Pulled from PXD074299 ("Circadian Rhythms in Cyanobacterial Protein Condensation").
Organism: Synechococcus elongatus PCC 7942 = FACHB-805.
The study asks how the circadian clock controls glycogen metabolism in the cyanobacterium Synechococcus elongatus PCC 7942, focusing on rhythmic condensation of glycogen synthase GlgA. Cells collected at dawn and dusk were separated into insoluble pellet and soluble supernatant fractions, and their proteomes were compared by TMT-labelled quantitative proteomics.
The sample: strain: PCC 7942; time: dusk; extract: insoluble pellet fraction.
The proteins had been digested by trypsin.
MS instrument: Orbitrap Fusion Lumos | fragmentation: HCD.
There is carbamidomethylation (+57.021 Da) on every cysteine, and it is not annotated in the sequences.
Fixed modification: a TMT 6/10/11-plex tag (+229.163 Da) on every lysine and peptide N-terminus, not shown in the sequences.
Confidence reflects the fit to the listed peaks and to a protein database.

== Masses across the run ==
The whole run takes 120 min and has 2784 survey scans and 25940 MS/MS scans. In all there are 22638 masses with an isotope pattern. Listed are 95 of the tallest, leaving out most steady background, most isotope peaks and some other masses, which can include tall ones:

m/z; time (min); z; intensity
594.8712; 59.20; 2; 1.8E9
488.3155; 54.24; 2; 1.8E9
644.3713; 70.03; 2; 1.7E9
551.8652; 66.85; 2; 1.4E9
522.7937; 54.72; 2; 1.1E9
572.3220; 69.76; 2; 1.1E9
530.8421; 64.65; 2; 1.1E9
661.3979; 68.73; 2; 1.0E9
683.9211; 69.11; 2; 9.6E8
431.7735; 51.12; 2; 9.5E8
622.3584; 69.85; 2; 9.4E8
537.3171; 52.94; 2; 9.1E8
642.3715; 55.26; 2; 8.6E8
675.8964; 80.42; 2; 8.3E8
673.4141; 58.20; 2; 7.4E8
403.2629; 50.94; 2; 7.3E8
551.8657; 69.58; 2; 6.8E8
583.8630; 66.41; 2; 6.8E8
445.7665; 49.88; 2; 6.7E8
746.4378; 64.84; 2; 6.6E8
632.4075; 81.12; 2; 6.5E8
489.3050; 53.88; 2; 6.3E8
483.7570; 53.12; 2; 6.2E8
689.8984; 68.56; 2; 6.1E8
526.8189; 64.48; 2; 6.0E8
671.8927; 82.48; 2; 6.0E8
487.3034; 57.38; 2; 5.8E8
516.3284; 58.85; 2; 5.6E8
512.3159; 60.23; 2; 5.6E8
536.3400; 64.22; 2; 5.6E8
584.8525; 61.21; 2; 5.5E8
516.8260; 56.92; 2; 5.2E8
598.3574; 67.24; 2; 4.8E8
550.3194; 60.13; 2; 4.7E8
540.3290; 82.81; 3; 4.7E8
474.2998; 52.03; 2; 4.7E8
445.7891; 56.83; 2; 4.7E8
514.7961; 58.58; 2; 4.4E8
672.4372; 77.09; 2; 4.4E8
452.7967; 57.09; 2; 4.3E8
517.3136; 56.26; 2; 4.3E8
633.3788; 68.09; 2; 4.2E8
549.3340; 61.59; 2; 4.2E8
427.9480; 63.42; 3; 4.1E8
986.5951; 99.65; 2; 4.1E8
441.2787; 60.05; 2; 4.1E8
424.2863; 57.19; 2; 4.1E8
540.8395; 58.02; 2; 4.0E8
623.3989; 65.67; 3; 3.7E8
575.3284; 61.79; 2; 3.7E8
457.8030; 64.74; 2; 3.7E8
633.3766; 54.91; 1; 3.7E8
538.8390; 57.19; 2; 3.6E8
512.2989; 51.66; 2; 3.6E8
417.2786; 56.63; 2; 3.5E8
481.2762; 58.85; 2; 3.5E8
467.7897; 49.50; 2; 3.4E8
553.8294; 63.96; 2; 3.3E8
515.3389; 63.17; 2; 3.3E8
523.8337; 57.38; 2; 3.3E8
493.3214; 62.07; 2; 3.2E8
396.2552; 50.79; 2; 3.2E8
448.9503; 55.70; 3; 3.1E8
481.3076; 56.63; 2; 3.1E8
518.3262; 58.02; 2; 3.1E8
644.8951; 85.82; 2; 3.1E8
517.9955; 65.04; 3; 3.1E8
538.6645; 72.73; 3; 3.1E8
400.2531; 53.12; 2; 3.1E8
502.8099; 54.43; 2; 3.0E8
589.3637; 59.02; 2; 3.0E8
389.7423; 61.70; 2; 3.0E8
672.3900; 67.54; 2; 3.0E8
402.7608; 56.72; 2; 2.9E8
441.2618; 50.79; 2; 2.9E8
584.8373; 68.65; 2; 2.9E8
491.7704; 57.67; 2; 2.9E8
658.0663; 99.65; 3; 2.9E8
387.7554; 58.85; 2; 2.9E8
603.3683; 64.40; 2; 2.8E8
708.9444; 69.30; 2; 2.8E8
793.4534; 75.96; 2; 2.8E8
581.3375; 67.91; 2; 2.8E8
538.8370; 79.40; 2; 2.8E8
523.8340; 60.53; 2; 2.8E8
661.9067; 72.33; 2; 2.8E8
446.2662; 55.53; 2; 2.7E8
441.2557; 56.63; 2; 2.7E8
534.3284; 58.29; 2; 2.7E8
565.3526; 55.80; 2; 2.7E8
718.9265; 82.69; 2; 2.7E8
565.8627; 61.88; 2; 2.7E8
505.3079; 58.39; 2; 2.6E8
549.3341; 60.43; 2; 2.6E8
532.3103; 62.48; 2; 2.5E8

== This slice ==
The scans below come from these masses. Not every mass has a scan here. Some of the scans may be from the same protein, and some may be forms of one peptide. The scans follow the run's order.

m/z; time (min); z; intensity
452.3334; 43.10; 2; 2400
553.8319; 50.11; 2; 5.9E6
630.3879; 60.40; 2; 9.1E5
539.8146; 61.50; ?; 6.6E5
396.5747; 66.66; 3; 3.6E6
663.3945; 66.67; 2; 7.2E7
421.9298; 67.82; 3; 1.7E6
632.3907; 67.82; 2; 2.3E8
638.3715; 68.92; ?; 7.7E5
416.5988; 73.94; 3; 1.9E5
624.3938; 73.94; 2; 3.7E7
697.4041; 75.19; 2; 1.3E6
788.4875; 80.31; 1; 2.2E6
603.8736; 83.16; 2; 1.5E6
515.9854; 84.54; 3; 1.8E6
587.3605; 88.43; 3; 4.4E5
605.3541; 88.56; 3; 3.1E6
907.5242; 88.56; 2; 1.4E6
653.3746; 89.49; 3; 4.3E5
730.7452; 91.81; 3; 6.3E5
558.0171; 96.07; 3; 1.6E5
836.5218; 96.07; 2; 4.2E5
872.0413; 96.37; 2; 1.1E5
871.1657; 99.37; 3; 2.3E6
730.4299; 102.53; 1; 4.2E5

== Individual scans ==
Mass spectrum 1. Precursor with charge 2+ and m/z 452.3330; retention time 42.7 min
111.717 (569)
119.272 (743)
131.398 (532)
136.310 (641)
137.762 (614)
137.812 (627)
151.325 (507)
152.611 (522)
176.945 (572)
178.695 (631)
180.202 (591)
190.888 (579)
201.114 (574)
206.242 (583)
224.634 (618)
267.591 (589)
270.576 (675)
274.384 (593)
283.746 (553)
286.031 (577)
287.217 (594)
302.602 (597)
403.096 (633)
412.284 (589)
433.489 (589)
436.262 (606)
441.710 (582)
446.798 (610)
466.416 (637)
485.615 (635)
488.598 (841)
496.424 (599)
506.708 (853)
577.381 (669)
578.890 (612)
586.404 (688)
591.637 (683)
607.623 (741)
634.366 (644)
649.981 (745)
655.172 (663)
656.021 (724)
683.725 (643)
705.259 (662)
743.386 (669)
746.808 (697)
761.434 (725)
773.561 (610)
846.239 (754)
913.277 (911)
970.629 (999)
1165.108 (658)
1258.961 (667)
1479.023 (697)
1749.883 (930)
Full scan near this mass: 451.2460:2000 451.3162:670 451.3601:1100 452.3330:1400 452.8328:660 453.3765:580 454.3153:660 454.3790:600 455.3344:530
Possible sequences: none found

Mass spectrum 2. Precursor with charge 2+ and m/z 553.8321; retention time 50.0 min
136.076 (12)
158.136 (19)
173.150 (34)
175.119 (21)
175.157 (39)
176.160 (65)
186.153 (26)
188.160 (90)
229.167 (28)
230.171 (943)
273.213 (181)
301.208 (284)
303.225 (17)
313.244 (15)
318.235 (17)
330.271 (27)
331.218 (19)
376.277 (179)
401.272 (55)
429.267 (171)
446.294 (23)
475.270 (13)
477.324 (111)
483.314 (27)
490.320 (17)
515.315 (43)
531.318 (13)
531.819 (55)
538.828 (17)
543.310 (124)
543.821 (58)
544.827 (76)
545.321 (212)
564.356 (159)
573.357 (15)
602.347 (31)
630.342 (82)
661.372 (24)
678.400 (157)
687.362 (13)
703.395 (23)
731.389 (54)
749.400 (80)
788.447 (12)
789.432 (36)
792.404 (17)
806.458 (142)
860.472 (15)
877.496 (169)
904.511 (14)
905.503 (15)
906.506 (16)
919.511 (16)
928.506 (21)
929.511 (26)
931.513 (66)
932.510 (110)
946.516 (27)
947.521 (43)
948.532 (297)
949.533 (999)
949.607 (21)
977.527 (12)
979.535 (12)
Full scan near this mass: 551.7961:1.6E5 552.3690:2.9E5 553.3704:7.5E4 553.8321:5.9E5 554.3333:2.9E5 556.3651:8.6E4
Possible sequences: unidentified

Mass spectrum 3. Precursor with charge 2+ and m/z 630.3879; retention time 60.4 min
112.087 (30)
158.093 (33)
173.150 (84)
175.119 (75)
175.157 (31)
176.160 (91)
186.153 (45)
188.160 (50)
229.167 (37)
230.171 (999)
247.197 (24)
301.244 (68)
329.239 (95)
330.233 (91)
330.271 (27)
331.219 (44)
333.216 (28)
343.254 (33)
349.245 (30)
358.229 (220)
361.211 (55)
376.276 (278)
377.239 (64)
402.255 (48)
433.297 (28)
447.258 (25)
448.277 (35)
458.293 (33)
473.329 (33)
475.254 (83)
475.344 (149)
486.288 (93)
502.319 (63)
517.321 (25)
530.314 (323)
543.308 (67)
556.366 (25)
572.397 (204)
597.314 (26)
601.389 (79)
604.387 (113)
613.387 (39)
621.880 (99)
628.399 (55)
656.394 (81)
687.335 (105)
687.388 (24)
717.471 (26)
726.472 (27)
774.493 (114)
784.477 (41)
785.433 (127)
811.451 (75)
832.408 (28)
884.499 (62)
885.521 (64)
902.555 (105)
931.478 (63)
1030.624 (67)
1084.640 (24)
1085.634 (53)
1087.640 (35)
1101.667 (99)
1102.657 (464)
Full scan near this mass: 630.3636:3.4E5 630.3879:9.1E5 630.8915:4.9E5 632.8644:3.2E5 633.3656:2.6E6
Possible sequences:
#1 QQGIEVK	99%
Annotated peaks: y1 376.276, y2 475.344, y3 604.387, y4 717.471, y5 774.493, y6 902.555, b1 358.229, b2 486.288, b3 543.308, b4 656.394, b5 785.433, b6 884.499, y6-NH3 885.521, a1 330.233, a2 458.293, a4 628.399, parent-NH3 2+ 621.880, tag ion 230.171

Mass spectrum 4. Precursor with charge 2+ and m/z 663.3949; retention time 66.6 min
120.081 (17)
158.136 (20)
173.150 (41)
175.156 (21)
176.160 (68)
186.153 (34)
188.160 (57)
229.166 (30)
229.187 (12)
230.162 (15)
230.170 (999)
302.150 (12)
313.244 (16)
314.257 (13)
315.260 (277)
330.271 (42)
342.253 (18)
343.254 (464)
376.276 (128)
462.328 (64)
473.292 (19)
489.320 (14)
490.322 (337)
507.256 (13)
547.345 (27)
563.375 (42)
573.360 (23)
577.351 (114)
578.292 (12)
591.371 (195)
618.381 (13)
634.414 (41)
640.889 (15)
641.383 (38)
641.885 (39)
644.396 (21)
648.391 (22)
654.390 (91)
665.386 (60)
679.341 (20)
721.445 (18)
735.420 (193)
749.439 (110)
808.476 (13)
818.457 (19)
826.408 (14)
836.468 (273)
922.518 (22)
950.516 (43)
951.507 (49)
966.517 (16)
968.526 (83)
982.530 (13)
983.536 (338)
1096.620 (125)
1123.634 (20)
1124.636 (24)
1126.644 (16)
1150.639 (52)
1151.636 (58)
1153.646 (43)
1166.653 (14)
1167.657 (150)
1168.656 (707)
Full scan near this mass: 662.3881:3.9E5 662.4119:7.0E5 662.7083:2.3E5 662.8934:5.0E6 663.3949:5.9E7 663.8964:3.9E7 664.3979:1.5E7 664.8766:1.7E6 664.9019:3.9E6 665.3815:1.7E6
Possible sequences:
#1 LFTASSNK	99%
Annotated peaks: y1 376.276, y3 577.351, y5 735.420, y7 983.536, b1 343.254, b2 490.322, b3 591.371, b5 749.439, b6 836.468, b7 950.516, y2-NH3 473.292, y7-NH3 966.517, b3-H2O 573.360, b4-H2O 644.396, b6-H2O 818.457, a1 315.260, a2 462.328, a3 563.375, a5 721.445, a6 808.476, a7 922.518, parent-H2O 2+ 654.390, immonium F 120.081, tag ion 230.170, b7 M+1 951.507

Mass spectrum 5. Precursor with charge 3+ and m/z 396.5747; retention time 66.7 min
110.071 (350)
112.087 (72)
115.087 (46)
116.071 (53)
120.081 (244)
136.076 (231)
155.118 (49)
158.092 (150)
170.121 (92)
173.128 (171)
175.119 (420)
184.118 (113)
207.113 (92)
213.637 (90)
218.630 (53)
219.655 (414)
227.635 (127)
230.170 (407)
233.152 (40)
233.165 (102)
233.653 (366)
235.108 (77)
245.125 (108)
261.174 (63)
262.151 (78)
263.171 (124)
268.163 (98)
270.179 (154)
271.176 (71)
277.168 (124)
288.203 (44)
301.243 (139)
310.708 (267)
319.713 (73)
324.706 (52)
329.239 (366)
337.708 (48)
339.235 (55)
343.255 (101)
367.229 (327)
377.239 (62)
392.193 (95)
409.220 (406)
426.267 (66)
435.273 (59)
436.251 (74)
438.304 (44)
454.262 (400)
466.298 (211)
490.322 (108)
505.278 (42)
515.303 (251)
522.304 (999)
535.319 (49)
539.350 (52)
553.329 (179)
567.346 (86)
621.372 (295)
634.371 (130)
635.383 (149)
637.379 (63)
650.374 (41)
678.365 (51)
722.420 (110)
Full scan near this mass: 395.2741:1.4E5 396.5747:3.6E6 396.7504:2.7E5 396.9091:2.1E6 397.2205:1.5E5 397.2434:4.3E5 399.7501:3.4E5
Possible sequences:
#1 VHSLLFSR	99%
Annotated peaks: y1 175.119, y2 262.151, y3 409.220, y4 522.304, y5 635.383, y6 722.420, b1 329.239, b2 466.298, b2 2+ 233.653, b3 553.329, b3 2+ 277.168, y1-NH3 158.092, y2-NH3 245.125, y3-NH3 392.193, y4-NH3 505.278, b3-H2O 535.319, b3-H2O 2+ 268.163, b4-H2O 2+ 324.706, a1 301.243, a2 438.304, FS-CO internal 207.113, FS internal 235.108, immonium H 110.071, immonium R-NH3 112.087, immonium F 120.081, tag ion 230.170

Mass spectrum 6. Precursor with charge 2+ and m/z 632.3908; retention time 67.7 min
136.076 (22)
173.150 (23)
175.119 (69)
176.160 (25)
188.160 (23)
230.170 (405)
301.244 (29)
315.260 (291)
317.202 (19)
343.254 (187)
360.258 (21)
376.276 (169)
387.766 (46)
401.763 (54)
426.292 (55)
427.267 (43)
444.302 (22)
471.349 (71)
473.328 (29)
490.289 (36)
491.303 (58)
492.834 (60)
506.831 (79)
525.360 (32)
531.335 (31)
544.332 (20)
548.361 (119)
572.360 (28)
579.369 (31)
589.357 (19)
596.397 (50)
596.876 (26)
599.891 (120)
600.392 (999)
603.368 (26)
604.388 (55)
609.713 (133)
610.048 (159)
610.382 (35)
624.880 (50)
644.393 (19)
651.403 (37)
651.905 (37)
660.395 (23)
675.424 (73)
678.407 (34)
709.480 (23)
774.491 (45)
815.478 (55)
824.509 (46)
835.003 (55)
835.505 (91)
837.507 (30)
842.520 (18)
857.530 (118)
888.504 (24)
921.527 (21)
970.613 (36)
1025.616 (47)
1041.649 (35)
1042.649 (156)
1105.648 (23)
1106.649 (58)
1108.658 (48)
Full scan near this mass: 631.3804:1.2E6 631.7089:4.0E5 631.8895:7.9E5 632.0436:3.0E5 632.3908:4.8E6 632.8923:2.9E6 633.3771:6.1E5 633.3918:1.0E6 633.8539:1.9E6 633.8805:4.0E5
Possible sequences:
#1 IM[Oxidation]VAIDK	99%
Annotated peaks: y1 376.276, y2 491.303, y3 604.388, y4 675.424, y5 774.491, y6 921.527, b1 343.254, b2 490.289, b3 589.357, b4 660.395, b6 888.504, y6-CH4SO 857.530, b2-CH4SO 426.292, b3-CH4SO 525.360, b4-CH4SO 596.397, b5-CH4SO 709.480, b6-CH4SO 824.509, a1 315.260, parent-CH4SO 2+ 600.392, tag ion 230.170

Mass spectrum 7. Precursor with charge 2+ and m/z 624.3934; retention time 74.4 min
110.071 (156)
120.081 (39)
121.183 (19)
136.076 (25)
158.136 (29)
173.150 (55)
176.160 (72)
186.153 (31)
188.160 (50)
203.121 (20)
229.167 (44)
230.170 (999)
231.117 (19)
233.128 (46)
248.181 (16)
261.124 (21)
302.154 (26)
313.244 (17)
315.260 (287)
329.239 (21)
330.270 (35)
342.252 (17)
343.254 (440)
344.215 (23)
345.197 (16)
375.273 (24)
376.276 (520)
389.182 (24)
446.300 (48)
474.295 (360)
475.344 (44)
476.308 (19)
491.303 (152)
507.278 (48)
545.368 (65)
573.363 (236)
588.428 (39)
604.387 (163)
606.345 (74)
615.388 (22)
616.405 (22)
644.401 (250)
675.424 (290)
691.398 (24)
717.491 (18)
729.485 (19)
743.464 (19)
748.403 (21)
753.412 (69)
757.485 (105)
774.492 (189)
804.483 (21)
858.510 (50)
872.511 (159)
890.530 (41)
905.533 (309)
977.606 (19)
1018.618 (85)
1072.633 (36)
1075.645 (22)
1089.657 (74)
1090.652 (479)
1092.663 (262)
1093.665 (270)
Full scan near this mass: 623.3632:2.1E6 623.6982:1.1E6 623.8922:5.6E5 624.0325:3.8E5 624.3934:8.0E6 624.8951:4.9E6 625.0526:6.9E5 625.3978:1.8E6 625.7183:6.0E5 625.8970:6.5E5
Relative to scan 6, this peptide measures about 15.99 Da lighter. Shared peaks include scan 6's b1, y1, y2, y3, y4 and y5. Moved by the same mass: scan 6's b2 to 474.295, b3 to 573.363, b4 to 644.401, b6 to 872.511, y6 to 905.533.
Possible sequences:
#1 IMVAIDK	99%
Annotated peaks: y1 376.276, y2 491.303, y3 604.387, y4 675.424, y5 774.492, y6 905.533, b1 343.254, b2 474.295, b3 573.363, b4 644.401, b5 757.485, b6 872.511, a1 315.260, a2 446.300, a3 545.368, a4 616.405, a5 729.485, parent-H2O 2+ 615.388, MV-CO internal 203.121, MV internal 231.117, MVA internal 302.154, tag ion 230.170

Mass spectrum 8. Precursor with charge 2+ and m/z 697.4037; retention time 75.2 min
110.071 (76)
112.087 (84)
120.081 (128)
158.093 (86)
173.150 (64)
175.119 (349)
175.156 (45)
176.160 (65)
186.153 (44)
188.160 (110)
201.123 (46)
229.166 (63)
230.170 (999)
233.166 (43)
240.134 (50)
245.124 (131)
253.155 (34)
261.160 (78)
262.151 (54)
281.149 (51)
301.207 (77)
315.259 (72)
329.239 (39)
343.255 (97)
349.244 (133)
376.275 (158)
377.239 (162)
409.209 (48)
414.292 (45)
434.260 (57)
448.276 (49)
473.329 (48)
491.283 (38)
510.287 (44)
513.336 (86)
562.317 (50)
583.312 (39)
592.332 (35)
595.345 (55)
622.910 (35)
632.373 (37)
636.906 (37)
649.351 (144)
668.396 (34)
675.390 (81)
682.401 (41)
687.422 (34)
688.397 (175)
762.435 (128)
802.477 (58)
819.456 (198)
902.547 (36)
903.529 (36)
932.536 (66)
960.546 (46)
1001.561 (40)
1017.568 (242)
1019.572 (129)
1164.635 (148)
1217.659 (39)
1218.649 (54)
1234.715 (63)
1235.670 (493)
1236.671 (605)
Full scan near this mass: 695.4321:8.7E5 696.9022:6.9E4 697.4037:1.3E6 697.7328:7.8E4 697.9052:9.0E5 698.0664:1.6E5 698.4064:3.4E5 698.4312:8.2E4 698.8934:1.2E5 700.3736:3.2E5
Possible sequences:
#1 FGGTGLGLSISR	99%
Annotated peaks: y1 175.119, y2 262.151, y6 632.373, y8 802.477, y9 903.529, y10 960.546, y11 1017.568, b1 377.239, b2 434.260, b3 491.283, b4 592.332, b5 649.351, b6 762.435, b7 819.456, b8 932.536, b9 1019.572, y1-NH3 158.093, y2-NH3 245.124, b9-H2O 1001.561, a1 349.244, parent-H2O 2+ 688.397, immonium R-NH3 112.087, immonium F 120.081, tag ion 230.170

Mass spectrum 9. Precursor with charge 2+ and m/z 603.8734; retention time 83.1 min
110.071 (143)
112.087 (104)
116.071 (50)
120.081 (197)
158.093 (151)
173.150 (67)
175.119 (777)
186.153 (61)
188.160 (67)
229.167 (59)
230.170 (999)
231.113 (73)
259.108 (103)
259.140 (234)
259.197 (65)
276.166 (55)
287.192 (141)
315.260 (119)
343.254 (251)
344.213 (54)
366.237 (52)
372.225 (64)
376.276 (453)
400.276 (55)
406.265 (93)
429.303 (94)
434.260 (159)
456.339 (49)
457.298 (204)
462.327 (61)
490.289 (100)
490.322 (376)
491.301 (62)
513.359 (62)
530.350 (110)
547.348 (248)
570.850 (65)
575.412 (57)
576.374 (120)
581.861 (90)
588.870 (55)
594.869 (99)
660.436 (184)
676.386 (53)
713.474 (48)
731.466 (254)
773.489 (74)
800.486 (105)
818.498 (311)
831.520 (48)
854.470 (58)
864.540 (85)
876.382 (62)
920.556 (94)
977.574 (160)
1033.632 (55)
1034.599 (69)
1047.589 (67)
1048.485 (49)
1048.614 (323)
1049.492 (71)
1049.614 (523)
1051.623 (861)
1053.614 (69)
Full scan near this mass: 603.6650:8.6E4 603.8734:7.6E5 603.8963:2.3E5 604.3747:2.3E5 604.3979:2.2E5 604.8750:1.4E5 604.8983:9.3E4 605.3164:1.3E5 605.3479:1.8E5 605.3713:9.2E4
Possible sequences:
#1 GFLLASLTR	99%
Annotated peaks: y1 175.119, y2 276.166, y7 773.489, y8 920.556, b1 287.192, b2 434.260, b3 547.348, b5 731.466, b6 818.498, y1-NH3 158.093, y2-NH3 259.140, y3-NH3 372.225, b6-H2O 800.486, a1 259.197, a2 406.265, parent-H2O 2+ 594.869, immonium R-NH3 112.087, immonium F 120.081, tag ion 230.170

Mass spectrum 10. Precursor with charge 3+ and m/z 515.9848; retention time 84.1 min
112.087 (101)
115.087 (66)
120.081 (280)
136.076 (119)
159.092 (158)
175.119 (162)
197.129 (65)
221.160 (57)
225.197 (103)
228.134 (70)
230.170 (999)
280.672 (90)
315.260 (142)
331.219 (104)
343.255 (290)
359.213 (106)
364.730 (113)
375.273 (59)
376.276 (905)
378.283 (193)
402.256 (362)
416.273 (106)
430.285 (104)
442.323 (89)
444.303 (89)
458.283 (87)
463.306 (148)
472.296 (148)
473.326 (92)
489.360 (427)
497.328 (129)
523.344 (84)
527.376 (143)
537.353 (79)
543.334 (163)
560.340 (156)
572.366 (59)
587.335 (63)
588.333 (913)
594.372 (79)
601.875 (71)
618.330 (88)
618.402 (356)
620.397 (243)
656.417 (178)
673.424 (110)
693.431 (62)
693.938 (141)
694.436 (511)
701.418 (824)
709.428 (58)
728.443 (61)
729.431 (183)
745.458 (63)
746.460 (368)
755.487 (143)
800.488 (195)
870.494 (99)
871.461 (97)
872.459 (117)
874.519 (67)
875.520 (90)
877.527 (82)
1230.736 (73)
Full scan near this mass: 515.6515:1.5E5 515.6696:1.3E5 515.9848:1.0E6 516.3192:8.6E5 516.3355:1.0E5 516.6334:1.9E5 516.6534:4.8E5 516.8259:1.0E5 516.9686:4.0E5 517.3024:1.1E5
Possible sequences:
#1 TAWLVQELK	99%
Annotated peaks: y1 376.276, y2 489.360, y3 618.402, y4 746.460, b1 331.219, b2 402.256, b3 588.333, b4 701.418, b5 800.488, y4-H2O 728.443, y4-NH3 729.431, y4-H2O 2+ 364.730, a3 560.340, a4 673.424, VQ internal 228.134, immonium W 159.092, tag ion 230.170

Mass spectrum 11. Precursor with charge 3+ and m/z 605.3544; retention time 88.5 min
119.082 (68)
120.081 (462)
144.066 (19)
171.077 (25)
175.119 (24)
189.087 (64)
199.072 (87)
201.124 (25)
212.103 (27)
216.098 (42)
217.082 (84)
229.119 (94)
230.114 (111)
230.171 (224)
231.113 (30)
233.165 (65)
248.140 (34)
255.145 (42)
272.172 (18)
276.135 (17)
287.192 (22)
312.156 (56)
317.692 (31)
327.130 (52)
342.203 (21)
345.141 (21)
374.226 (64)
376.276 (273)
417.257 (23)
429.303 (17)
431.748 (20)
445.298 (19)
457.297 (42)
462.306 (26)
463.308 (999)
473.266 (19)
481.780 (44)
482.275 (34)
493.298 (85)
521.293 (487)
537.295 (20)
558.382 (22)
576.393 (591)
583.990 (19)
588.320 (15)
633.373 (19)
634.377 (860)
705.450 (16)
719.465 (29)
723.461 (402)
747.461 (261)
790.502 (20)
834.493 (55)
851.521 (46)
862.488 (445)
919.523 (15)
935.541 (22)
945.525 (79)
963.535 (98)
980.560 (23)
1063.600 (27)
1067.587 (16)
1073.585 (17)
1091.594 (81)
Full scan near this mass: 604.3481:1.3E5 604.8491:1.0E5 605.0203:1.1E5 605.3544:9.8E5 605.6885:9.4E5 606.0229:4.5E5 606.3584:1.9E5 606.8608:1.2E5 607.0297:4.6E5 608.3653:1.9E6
Possible sequences:
#1 GSFLLDTQFLSK	99%
Annotated peaks: y1 376.276, y2 463.308, y3 576.393, y4 723.461, y5 851.521, y7 1067.587, b1 287.192, b2 374.226, b3 521.293, b4 634.377, b5 747.461, b6 862.488, b7 963.535, b8 1091.594, y2-H2O 445.298, y3-H2O 558.382, y4-H2O 705.450, y5-NH3 834.493, y5-H2O 2+ 417.257, y6-NH3 935.541, b7-H2O 945.525, b8-H2O 1073.585, a3 493.298, a5 719.465, a8 1063.600, DT-CO internal 189.087, DT-H2O internal 199.072, LS internal 201.124, TQ-H2O internal 212.103, DT internal 217.082, LD internal 229.119, TQ internal 230.114, QF-CO internal 248.140, QF internal 276.135, DTQ-H2O internal 327.130, LLD internal 342.203, DTQ internal 345.141, immonium F 120.081, tag ion 230.171, TQ internal M+1 231.113

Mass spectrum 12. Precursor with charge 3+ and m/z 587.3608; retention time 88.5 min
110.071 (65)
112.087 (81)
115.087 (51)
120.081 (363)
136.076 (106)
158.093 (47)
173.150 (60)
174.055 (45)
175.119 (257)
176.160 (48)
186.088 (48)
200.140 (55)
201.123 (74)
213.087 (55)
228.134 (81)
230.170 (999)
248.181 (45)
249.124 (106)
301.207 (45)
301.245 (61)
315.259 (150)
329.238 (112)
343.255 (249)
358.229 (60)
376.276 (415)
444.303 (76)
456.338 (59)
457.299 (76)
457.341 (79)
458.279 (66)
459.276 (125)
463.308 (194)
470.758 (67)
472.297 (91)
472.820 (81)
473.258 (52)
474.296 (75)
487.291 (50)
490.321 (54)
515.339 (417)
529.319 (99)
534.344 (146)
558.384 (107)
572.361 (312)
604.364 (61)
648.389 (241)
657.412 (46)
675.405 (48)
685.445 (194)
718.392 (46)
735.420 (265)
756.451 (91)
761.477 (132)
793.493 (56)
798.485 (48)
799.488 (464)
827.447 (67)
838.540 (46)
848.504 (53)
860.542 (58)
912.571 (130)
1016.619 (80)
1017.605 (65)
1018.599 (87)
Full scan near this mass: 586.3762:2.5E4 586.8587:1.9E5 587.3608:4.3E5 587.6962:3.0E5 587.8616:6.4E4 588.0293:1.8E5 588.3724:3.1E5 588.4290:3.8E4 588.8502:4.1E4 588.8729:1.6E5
Possible sequences:
#1 QTLLNLLSNASK	99%
Annotated peaks: y1 376.276, y2 463.308, y3 534.344, y4 648.389, y5 735.420, y6 848.504, b1 358.229, b2 459.276, b3 572.361, b4 685.445, b5 799.488, b6 912.571, y5-NH3 718.392, y7-H2O 2+ 472.297, y8-H2O 2+ 529.319, tag ion 230.170

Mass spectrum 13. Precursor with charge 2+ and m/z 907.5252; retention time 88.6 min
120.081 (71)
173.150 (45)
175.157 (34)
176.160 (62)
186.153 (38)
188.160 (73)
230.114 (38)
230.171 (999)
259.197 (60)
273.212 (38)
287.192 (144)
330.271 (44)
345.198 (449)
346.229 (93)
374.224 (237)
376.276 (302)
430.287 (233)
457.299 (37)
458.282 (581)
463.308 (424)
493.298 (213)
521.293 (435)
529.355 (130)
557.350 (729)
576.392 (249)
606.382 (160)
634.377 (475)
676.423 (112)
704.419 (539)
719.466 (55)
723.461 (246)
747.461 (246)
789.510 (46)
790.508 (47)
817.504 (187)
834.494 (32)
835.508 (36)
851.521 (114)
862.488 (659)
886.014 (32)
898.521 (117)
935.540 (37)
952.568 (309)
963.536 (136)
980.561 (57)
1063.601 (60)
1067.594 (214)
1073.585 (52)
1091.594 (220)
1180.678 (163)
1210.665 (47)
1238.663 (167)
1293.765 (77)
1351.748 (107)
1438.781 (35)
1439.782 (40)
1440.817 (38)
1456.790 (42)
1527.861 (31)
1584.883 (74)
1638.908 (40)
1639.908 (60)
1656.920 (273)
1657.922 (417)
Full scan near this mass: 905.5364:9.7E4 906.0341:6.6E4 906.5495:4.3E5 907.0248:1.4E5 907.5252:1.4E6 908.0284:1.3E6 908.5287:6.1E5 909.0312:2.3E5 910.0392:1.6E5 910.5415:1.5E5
Same neutral mass as scan 11, in a different charge state and at about the same time. Recurring here: that scan's b7, b8, y1, y2, y3, y4, y5 and y7.
Possible sequences:
#1 GSFLLDTQFLSK	99%
Annotated peaks: y1 376.276, y2 463.308, y3 576.392, y4 723.461, y5 851.521, y6 952.568, y7 1067.594, y8 1180.678, y9 1293.765, y11 1527.861, b1 287.192, b2 374.224, b3 521.293, b4 634.377, b5 747.461, b6 862.488, b7 963.536, b8 1091.594, b9 1238.663, b10 1351.748, b11 1438.781, y5-NH3 834.494, y6-NH3 935.540, b8-H2O 1073.585, a1 259.197, a2 346.229, a3 493.298, a4 606.382, a5 719.466, a8 1063.601, a9 1210.665, parent-H2O 2+ 898.521, TQ internal 230.114, immonium F 120.081, tag ion 230.171, b11 M+1 1439.782

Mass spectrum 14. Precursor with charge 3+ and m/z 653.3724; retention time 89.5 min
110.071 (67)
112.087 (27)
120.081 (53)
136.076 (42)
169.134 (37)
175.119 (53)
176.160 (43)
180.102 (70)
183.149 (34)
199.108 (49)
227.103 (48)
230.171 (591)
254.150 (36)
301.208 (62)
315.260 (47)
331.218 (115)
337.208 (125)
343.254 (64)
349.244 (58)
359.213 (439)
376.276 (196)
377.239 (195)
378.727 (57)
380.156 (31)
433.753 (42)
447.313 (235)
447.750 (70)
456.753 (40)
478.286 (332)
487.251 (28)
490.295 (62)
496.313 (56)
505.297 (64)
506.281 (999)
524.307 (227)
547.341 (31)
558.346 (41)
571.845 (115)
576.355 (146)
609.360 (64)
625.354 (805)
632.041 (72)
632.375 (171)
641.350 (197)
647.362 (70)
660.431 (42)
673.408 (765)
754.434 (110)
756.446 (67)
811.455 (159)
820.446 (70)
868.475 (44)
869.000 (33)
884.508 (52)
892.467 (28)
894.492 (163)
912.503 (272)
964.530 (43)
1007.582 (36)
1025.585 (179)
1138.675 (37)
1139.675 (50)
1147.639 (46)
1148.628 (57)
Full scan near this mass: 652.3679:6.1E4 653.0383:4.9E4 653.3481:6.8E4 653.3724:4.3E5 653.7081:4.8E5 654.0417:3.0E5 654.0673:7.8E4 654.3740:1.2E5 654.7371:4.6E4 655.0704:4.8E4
Possible sequences:
#1 TFYLGTLLM[Oxidation]PEAK	99%
Annotated peaks: y1 376.276, y2 447.313, y3 576.355, y4 673.408, y4 2+ 337.208, y5 820.446, b1 331.218, b2 478.286, b3 641.350, b4 754.434, b5 811.455, b6 912.503, b7 1025.585, b8 1138.675, y3-H2O 558.346, y5-CH4SO 756.446, b6-H2O 894.492, b7-H2O 1007.582, a6 884.508, parent-CH4SO 3+ 632.041, immonium F 120.081, immonium Y 136.076, tag ion 230.171, b8 M+1 1139.675

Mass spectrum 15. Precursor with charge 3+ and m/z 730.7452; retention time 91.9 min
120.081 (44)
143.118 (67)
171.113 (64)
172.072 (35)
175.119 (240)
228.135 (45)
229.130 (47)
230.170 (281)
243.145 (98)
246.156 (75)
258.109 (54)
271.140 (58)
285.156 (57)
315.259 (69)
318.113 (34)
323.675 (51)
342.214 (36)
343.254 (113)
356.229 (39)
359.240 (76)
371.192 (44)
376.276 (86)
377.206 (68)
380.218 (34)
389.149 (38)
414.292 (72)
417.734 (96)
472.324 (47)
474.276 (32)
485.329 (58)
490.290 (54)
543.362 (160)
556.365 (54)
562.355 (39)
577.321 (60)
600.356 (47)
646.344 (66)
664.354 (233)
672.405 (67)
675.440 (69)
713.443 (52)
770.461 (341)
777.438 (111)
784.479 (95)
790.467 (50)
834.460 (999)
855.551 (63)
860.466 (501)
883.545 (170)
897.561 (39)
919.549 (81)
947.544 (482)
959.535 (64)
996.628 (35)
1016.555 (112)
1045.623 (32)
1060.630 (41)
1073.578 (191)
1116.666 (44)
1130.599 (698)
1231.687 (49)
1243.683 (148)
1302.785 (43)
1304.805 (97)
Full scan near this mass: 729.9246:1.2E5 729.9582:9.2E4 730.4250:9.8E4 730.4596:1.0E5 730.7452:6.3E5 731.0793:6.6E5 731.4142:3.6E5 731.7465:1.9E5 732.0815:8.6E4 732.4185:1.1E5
Possible sequences:
#1 M[Oxidation]ISSLGIIGGGVMGEALLAR	99%
Annotated peaks: y1 175.119, y2 246.156, y3 359.240, y4 472.324, y5 543.362, y6 672.405, y8 860.466, y9 959.535, y10 1016.555, y11 1073.578, y12 1130.599, y13 1243.683, b1 377.206, b2 490.290, b3 577.321, b4 664.354, b5 777.438, b6 834.460, b7 947.544, b8 1060.630, b11 1231.687, y2-NH3 229.130, y3-NH3 342.214, b4-CH4SO 600.356, b4-H2O 646.344, b5-CH4SO 713.443, b6-CH4SO 770.461, b7-CH4SO 883.545, b8-CH4SO 996.628, a7 919.549, LG-CO internal 143.118, LG internal 171.113, GGG internal 172.072, IGG internal 228.135, GEA internal 258.109, GGGV internal 271.140, IGGG internal 285.156, MGE internal 318.113, GEAL internal 371.192, MGEA internal 389.149, tag ion 230.170

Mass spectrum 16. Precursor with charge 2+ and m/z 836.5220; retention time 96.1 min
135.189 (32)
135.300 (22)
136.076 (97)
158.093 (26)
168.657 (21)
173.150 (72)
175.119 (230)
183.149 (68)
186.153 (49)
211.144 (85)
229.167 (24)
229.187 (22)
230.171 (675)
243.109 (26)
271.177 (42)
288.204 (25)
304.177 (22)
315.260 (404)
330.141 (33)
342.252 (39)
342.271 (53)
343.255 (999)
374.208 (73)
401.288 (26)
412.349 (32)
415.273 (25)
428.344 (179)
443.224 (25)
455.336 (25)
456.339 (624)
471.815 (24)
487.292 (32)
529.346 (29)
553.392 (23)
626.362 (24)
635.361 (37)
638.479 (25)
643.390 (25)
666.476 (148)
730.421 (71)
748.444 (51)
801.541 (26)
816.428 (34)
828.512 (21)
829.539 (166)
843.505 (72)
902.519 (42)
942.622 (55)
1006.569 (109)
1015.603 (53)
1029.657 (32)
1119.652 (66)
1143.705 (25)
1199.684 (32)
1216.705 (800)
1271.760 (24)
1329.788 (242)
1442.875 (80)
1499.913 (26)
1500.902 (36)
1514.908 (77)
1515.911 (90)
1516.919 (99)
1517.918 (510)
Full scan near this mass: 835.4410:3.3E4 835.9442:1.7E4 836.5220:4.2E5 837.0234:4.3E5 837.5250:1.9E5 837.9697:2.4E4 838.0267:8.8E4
Possible sequences:
#1 LLPLYLSNQLLR	99%
Annotated peaks: y1 175.119, y2 288.204, y3 401.288, y4 529.346, y5 643.390, y6 730.421, y7 843.505, y8 1006.569, y9 1119.652, y10 1216.705, y11 1329.788, b1 343.255, b2 456.339, b3 553.392, b4 666.476, b5 829.539, b6 942.622, b7 1029.657, b8 1143.705, b9 1271.760, y1-NH3 158.093, y2-NH3 271.177, y5-NH3 626.362, y10-NH3 1199.684, a1 315.260, a2 428.344, a4 638.479, a5 801.541, LP-CO internal 183.149, LP internal 211.144, NQ internal 243.109, SNQ internal 330.141, PLY internal 374.208, LSNQ internal 443.224, LPLY internal 487.292, immonium Y 136.076, tag ion 230.171

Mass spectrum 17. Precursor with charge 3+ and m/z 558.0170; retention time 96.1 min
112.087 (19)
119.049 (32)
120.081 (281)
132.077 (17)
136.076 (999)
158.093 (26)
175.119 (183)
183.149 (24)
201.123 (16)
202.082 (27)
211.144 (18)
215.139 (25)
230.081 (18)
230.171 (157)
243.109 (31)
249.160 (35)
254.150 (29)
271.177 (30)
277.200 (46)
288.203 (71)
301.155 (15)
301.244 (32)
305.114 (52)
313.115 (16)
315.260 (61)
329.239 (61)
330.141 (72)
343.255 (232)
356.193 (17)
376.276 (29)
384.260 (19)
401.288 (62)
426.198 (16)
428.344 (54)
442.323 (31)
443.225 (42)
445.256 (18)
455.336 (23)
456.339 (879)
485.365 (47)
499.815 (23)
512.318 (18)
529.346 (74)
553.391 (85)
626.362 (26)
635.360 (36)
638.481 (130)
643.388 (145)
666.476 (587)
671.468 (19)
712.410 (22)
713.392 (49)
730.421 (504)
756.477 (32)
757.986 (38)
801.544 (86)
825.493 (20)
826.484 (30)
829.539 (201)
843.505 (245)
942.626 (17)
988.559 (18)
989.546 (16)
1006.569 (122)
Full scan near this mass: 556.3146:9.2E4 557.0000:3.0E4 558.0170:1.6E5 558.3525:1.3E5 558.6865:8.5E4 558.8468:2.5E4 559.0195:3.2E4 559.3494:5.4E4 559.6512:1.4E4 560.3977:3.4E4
The same neutral mass as scan 16, in a different charge state and at about the same time. The peaks in common include that scan's y1, y2, y3, y4, y5, y6, y7 and y8.
Possible sequences:
#1 LLPLYLSNQLLR	99%
Annotated peaks: y1 175.119, y2 288.203, y3 401.288, y4 529.346, y5 643.388, y6 730.421, y7 843.505, y8 1006.569, b1 343.255, b2 456.339, b3 553.391, b4 666.476, b5 829.539, b6 942.626, y1-NH3 158.093, y2-NH3 271.177, y3-NH3 384.260, y4-NH3 512.318, y5-NH3 626.362, y6-H2O 712.410, y6-NH3 713.392, y7-H2O 825.493, y7-NH3 826.484, y8-H2O 988.559, y8-NH3 989.546, a1 315.260, a2 428.344, a4 638.481, a5 801.544, LP-CO internal 183.149, LS internal 201.123, SN internal 202.082, LP internal 211.144, NQ internal 243.109, SNQ internal 330.141, NQL internal 356.193, LSNQ internal 443.225, immonium R-NH3 112.087, immonium Y 136.076, tag ion 230.171

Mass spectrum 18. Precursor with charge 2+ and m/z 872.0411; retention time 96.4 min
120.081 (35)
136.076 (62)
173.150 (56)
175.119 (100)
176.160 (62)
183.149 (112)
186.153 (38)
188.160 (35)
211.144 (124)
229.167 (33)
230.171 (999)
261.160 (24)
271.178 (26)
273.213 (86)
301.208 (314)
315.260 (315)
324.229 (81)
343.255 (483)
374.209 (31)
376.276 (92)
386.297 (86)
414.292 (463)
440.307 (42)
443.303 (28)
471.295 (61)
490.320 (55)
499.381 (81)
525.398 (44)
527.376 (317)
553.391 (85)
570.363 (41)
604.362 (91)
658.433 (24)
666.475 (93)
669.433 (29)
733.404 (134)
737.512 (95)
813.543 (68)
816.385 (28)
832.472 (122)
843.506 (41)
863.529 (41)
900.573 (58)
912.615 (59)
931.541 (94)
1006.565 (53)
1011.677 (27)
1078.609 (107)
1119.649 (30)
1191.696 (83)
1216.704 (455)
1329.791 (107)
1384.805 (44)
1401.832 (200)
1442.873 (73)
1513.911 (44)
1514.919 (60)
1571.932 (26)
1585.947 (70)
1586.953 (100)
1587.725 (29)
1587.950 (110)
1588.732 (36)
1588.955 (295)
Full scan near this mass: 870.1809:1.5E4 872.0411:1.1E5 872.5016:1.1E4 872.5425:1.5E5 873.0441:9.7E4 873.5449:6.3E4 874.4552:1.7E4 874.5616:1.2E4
Compared with scan 16, the neutral mass is about 71.04 Da heavier. The peaks in common include scan 16's y1, y7, y8, y9, y10 and y11. Moved by the same mass: scan 16's b1 to 414.292 (b2 here), b2 to 527.376 (b3 here), b4 to 737.512 (b5 here), b5 to 900.573 (b6 here).
Possible sequences:
#1 ALLPLYLSNQLLR	99%
Annotated peaks: y1 175.119, y7 843.506, y8 1006.565, y9 1119.649, y10 1216.704, y11 1329.791, y12 1442.873, b1 301.208, b2 414.292, b3 527.376, b5 737.512, b6 900.573, y2-NH3 271.178, a1 273.213, a2 386.297, a3 499.381, parent-NH3 2+ 863.529, LLP internal 324.229, PLY internal 374.209, immonium Y 136.076, tag ion 230.171

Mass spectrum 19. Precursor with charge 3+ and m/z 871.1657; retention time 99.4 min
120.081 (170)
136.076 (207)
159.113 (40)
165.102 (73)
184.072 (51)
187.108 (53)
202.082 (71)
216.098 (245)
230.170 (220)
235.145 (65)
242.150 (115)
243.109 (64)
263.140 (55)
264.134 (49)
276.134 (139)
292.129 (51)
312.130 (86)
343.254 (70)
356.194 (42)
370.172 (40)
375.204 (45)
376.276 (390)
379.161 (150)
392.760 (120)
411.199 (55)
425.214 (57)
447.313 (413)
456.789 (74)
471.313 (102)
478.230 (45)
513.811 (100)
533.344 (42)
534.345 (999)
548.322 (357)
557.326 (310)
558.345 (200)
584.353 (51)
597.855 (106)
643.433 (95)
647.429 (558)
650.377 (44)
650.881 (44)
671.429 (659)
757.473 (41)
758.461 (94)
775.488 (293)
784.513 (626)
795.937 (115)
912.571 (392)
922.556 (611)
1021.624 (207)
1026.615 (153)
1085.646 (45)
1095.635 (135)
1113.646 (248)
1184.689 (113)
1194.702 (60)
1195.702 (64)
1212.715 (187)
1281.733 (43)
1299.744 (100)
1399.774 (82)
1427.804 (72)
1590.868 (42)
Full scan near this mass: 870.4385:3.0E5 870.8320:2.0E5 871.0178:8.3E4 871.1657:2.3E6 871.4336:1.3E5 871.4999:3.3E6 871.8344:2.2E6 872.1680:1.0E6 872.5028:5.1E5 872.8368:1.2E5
Possible sequences:
#1 LQSILQNSVSQYVFQLSAK	99%
Annotated peaks: y1 376.276, y2 447.313, y3 534.345, y4 647.429, y5 775.488, y6 922.556, y7 1021.624, y8 1184.689, y10 1399.774, b1 343.254, b2 471.313, b3 558.345, b4 671.429, b5 784.513, b6 912.571, b7 1026.615, b8 1113.646, b9 1212.715, b10 1299.744, b11 1427.804, b12 1590.868, y5-H2O 757.473, y5-NH3 758.461, b8-H2O 1095.635, b9-H2O 1194.702, b10-H2O 1281.733, a4 643.433, a8 1085.646, SV-CO internal 159.113, NS-H2O internal 184.072, SV internal 187.108, NS internal 202.082, QS internal 216.098, YV-CO internal 235.145, LQ internal 242.150, QN internal 243.109, YV internal 263.140, QY-CO internal 264.134, FQ internal 276.134, QY internal 292.129, LQN internal 356.194, VFQ internal 375.204, SQY internal 379.161, VSQY internal 478.230, immonium F 120.081, immonium Y 136.076, tag ion 230.170, b9-H2O M+1 1195.702

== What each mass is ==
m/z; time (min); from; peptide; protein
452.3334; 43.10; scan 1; no label; -
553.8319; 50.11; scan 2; no label; -
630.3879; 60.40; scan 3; QQGIEVK; UspA domain-containing protein (Q31QD7)
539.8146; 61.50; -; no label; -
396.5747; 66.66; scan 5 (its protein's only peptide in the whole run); VHSLLFSR; Synpcc7942_0015 (rests on one peptide)
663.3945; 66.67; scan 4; LFTASSNK; UspA domain-containing protein (Q31QD7)
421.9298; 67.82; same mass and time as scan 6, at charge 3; IM[Oxidation]VAIDK; UspA domain-containing protein (Q31QD7)
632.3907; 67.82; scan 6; IM[Oxidation]VAIDK; UspA domain-containing protein (Q31QD7)
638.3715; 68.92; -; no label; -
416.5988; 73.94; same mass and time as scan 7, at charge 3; IMVAIDK; UspA domain-containing protein (Q31QD7)
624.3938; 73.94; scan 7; IMVAIDK; UspA domain-containing protein (Q31QD7)
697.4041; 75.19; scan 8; FGGTGLGLSISR; Circadian input-output histidine kinase CikA (Q31M73)
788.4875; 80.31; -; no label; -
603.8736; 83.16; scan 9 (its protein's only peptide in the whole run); GFLLASLTR; CAAX prenyl protease 2/Lysostaphin resistance protein A-like domain-containing protein (Q31R03) (rests on one peptide)
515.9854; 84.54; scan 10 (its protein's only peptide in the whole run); TAWLVQELK; ppc (rests on one peptide)
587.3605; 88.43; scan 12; QTLLNLLSNASK; Circadian input-output histidine kinase CikA (Q31M73)
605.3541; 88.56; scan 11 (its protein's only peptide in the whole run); GSFLLDTQFLSK; Uncharacterized protein SEF0032 (Q8KPR2) (rests on one peptide)
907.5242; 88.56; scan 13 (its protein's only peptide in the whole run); GSFLLDTQFLSK; Uncharacterized protein SEF0032 (Q8KPR2) (rests on one peptide)
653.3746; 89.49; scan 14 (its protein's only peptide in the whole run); TFYLGTLLM[Oxidation]PEAK; crtB (rests on one peptide)
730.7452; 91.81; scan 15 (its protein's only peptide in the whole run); M[Oxidation]ISSLGIIGGGVMGEALLAR; proC (rests on one peptide)
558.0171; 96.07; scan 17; LLPLYLSNQLLR; atpG
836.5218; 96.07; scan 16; LLPLYLSNQLLR; atpG
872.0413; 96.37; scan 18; ALLPLYLSNQLLR; atpG
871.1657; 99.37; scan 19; LQSILQNSVSQYVFQLSAK; UspA domain-containing protein (Q31QD7)
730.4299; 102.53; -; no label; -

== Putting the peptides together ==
- Scans 3, 4, 6, 7 and 19: 4 peptides of UspA domain-containing protein (Synpcc7942_0700, Q31QD7). These scans cover residues 137-155, 172-178 and 230-244 of its 306 residues.
- Scans 8 and 12: 2 peptides of Circadian input-output histidine kinase CikA (Synpcc7942_1816, Q31M73). These scans cover residues 599-610 and 662-673 of its 977 residues.
- Scans 16, 17 and 18: 2 peptides of ATP synthase gamma chain (atpG, Q31RF0). These scans cover residues 245-257 of its 316 residues.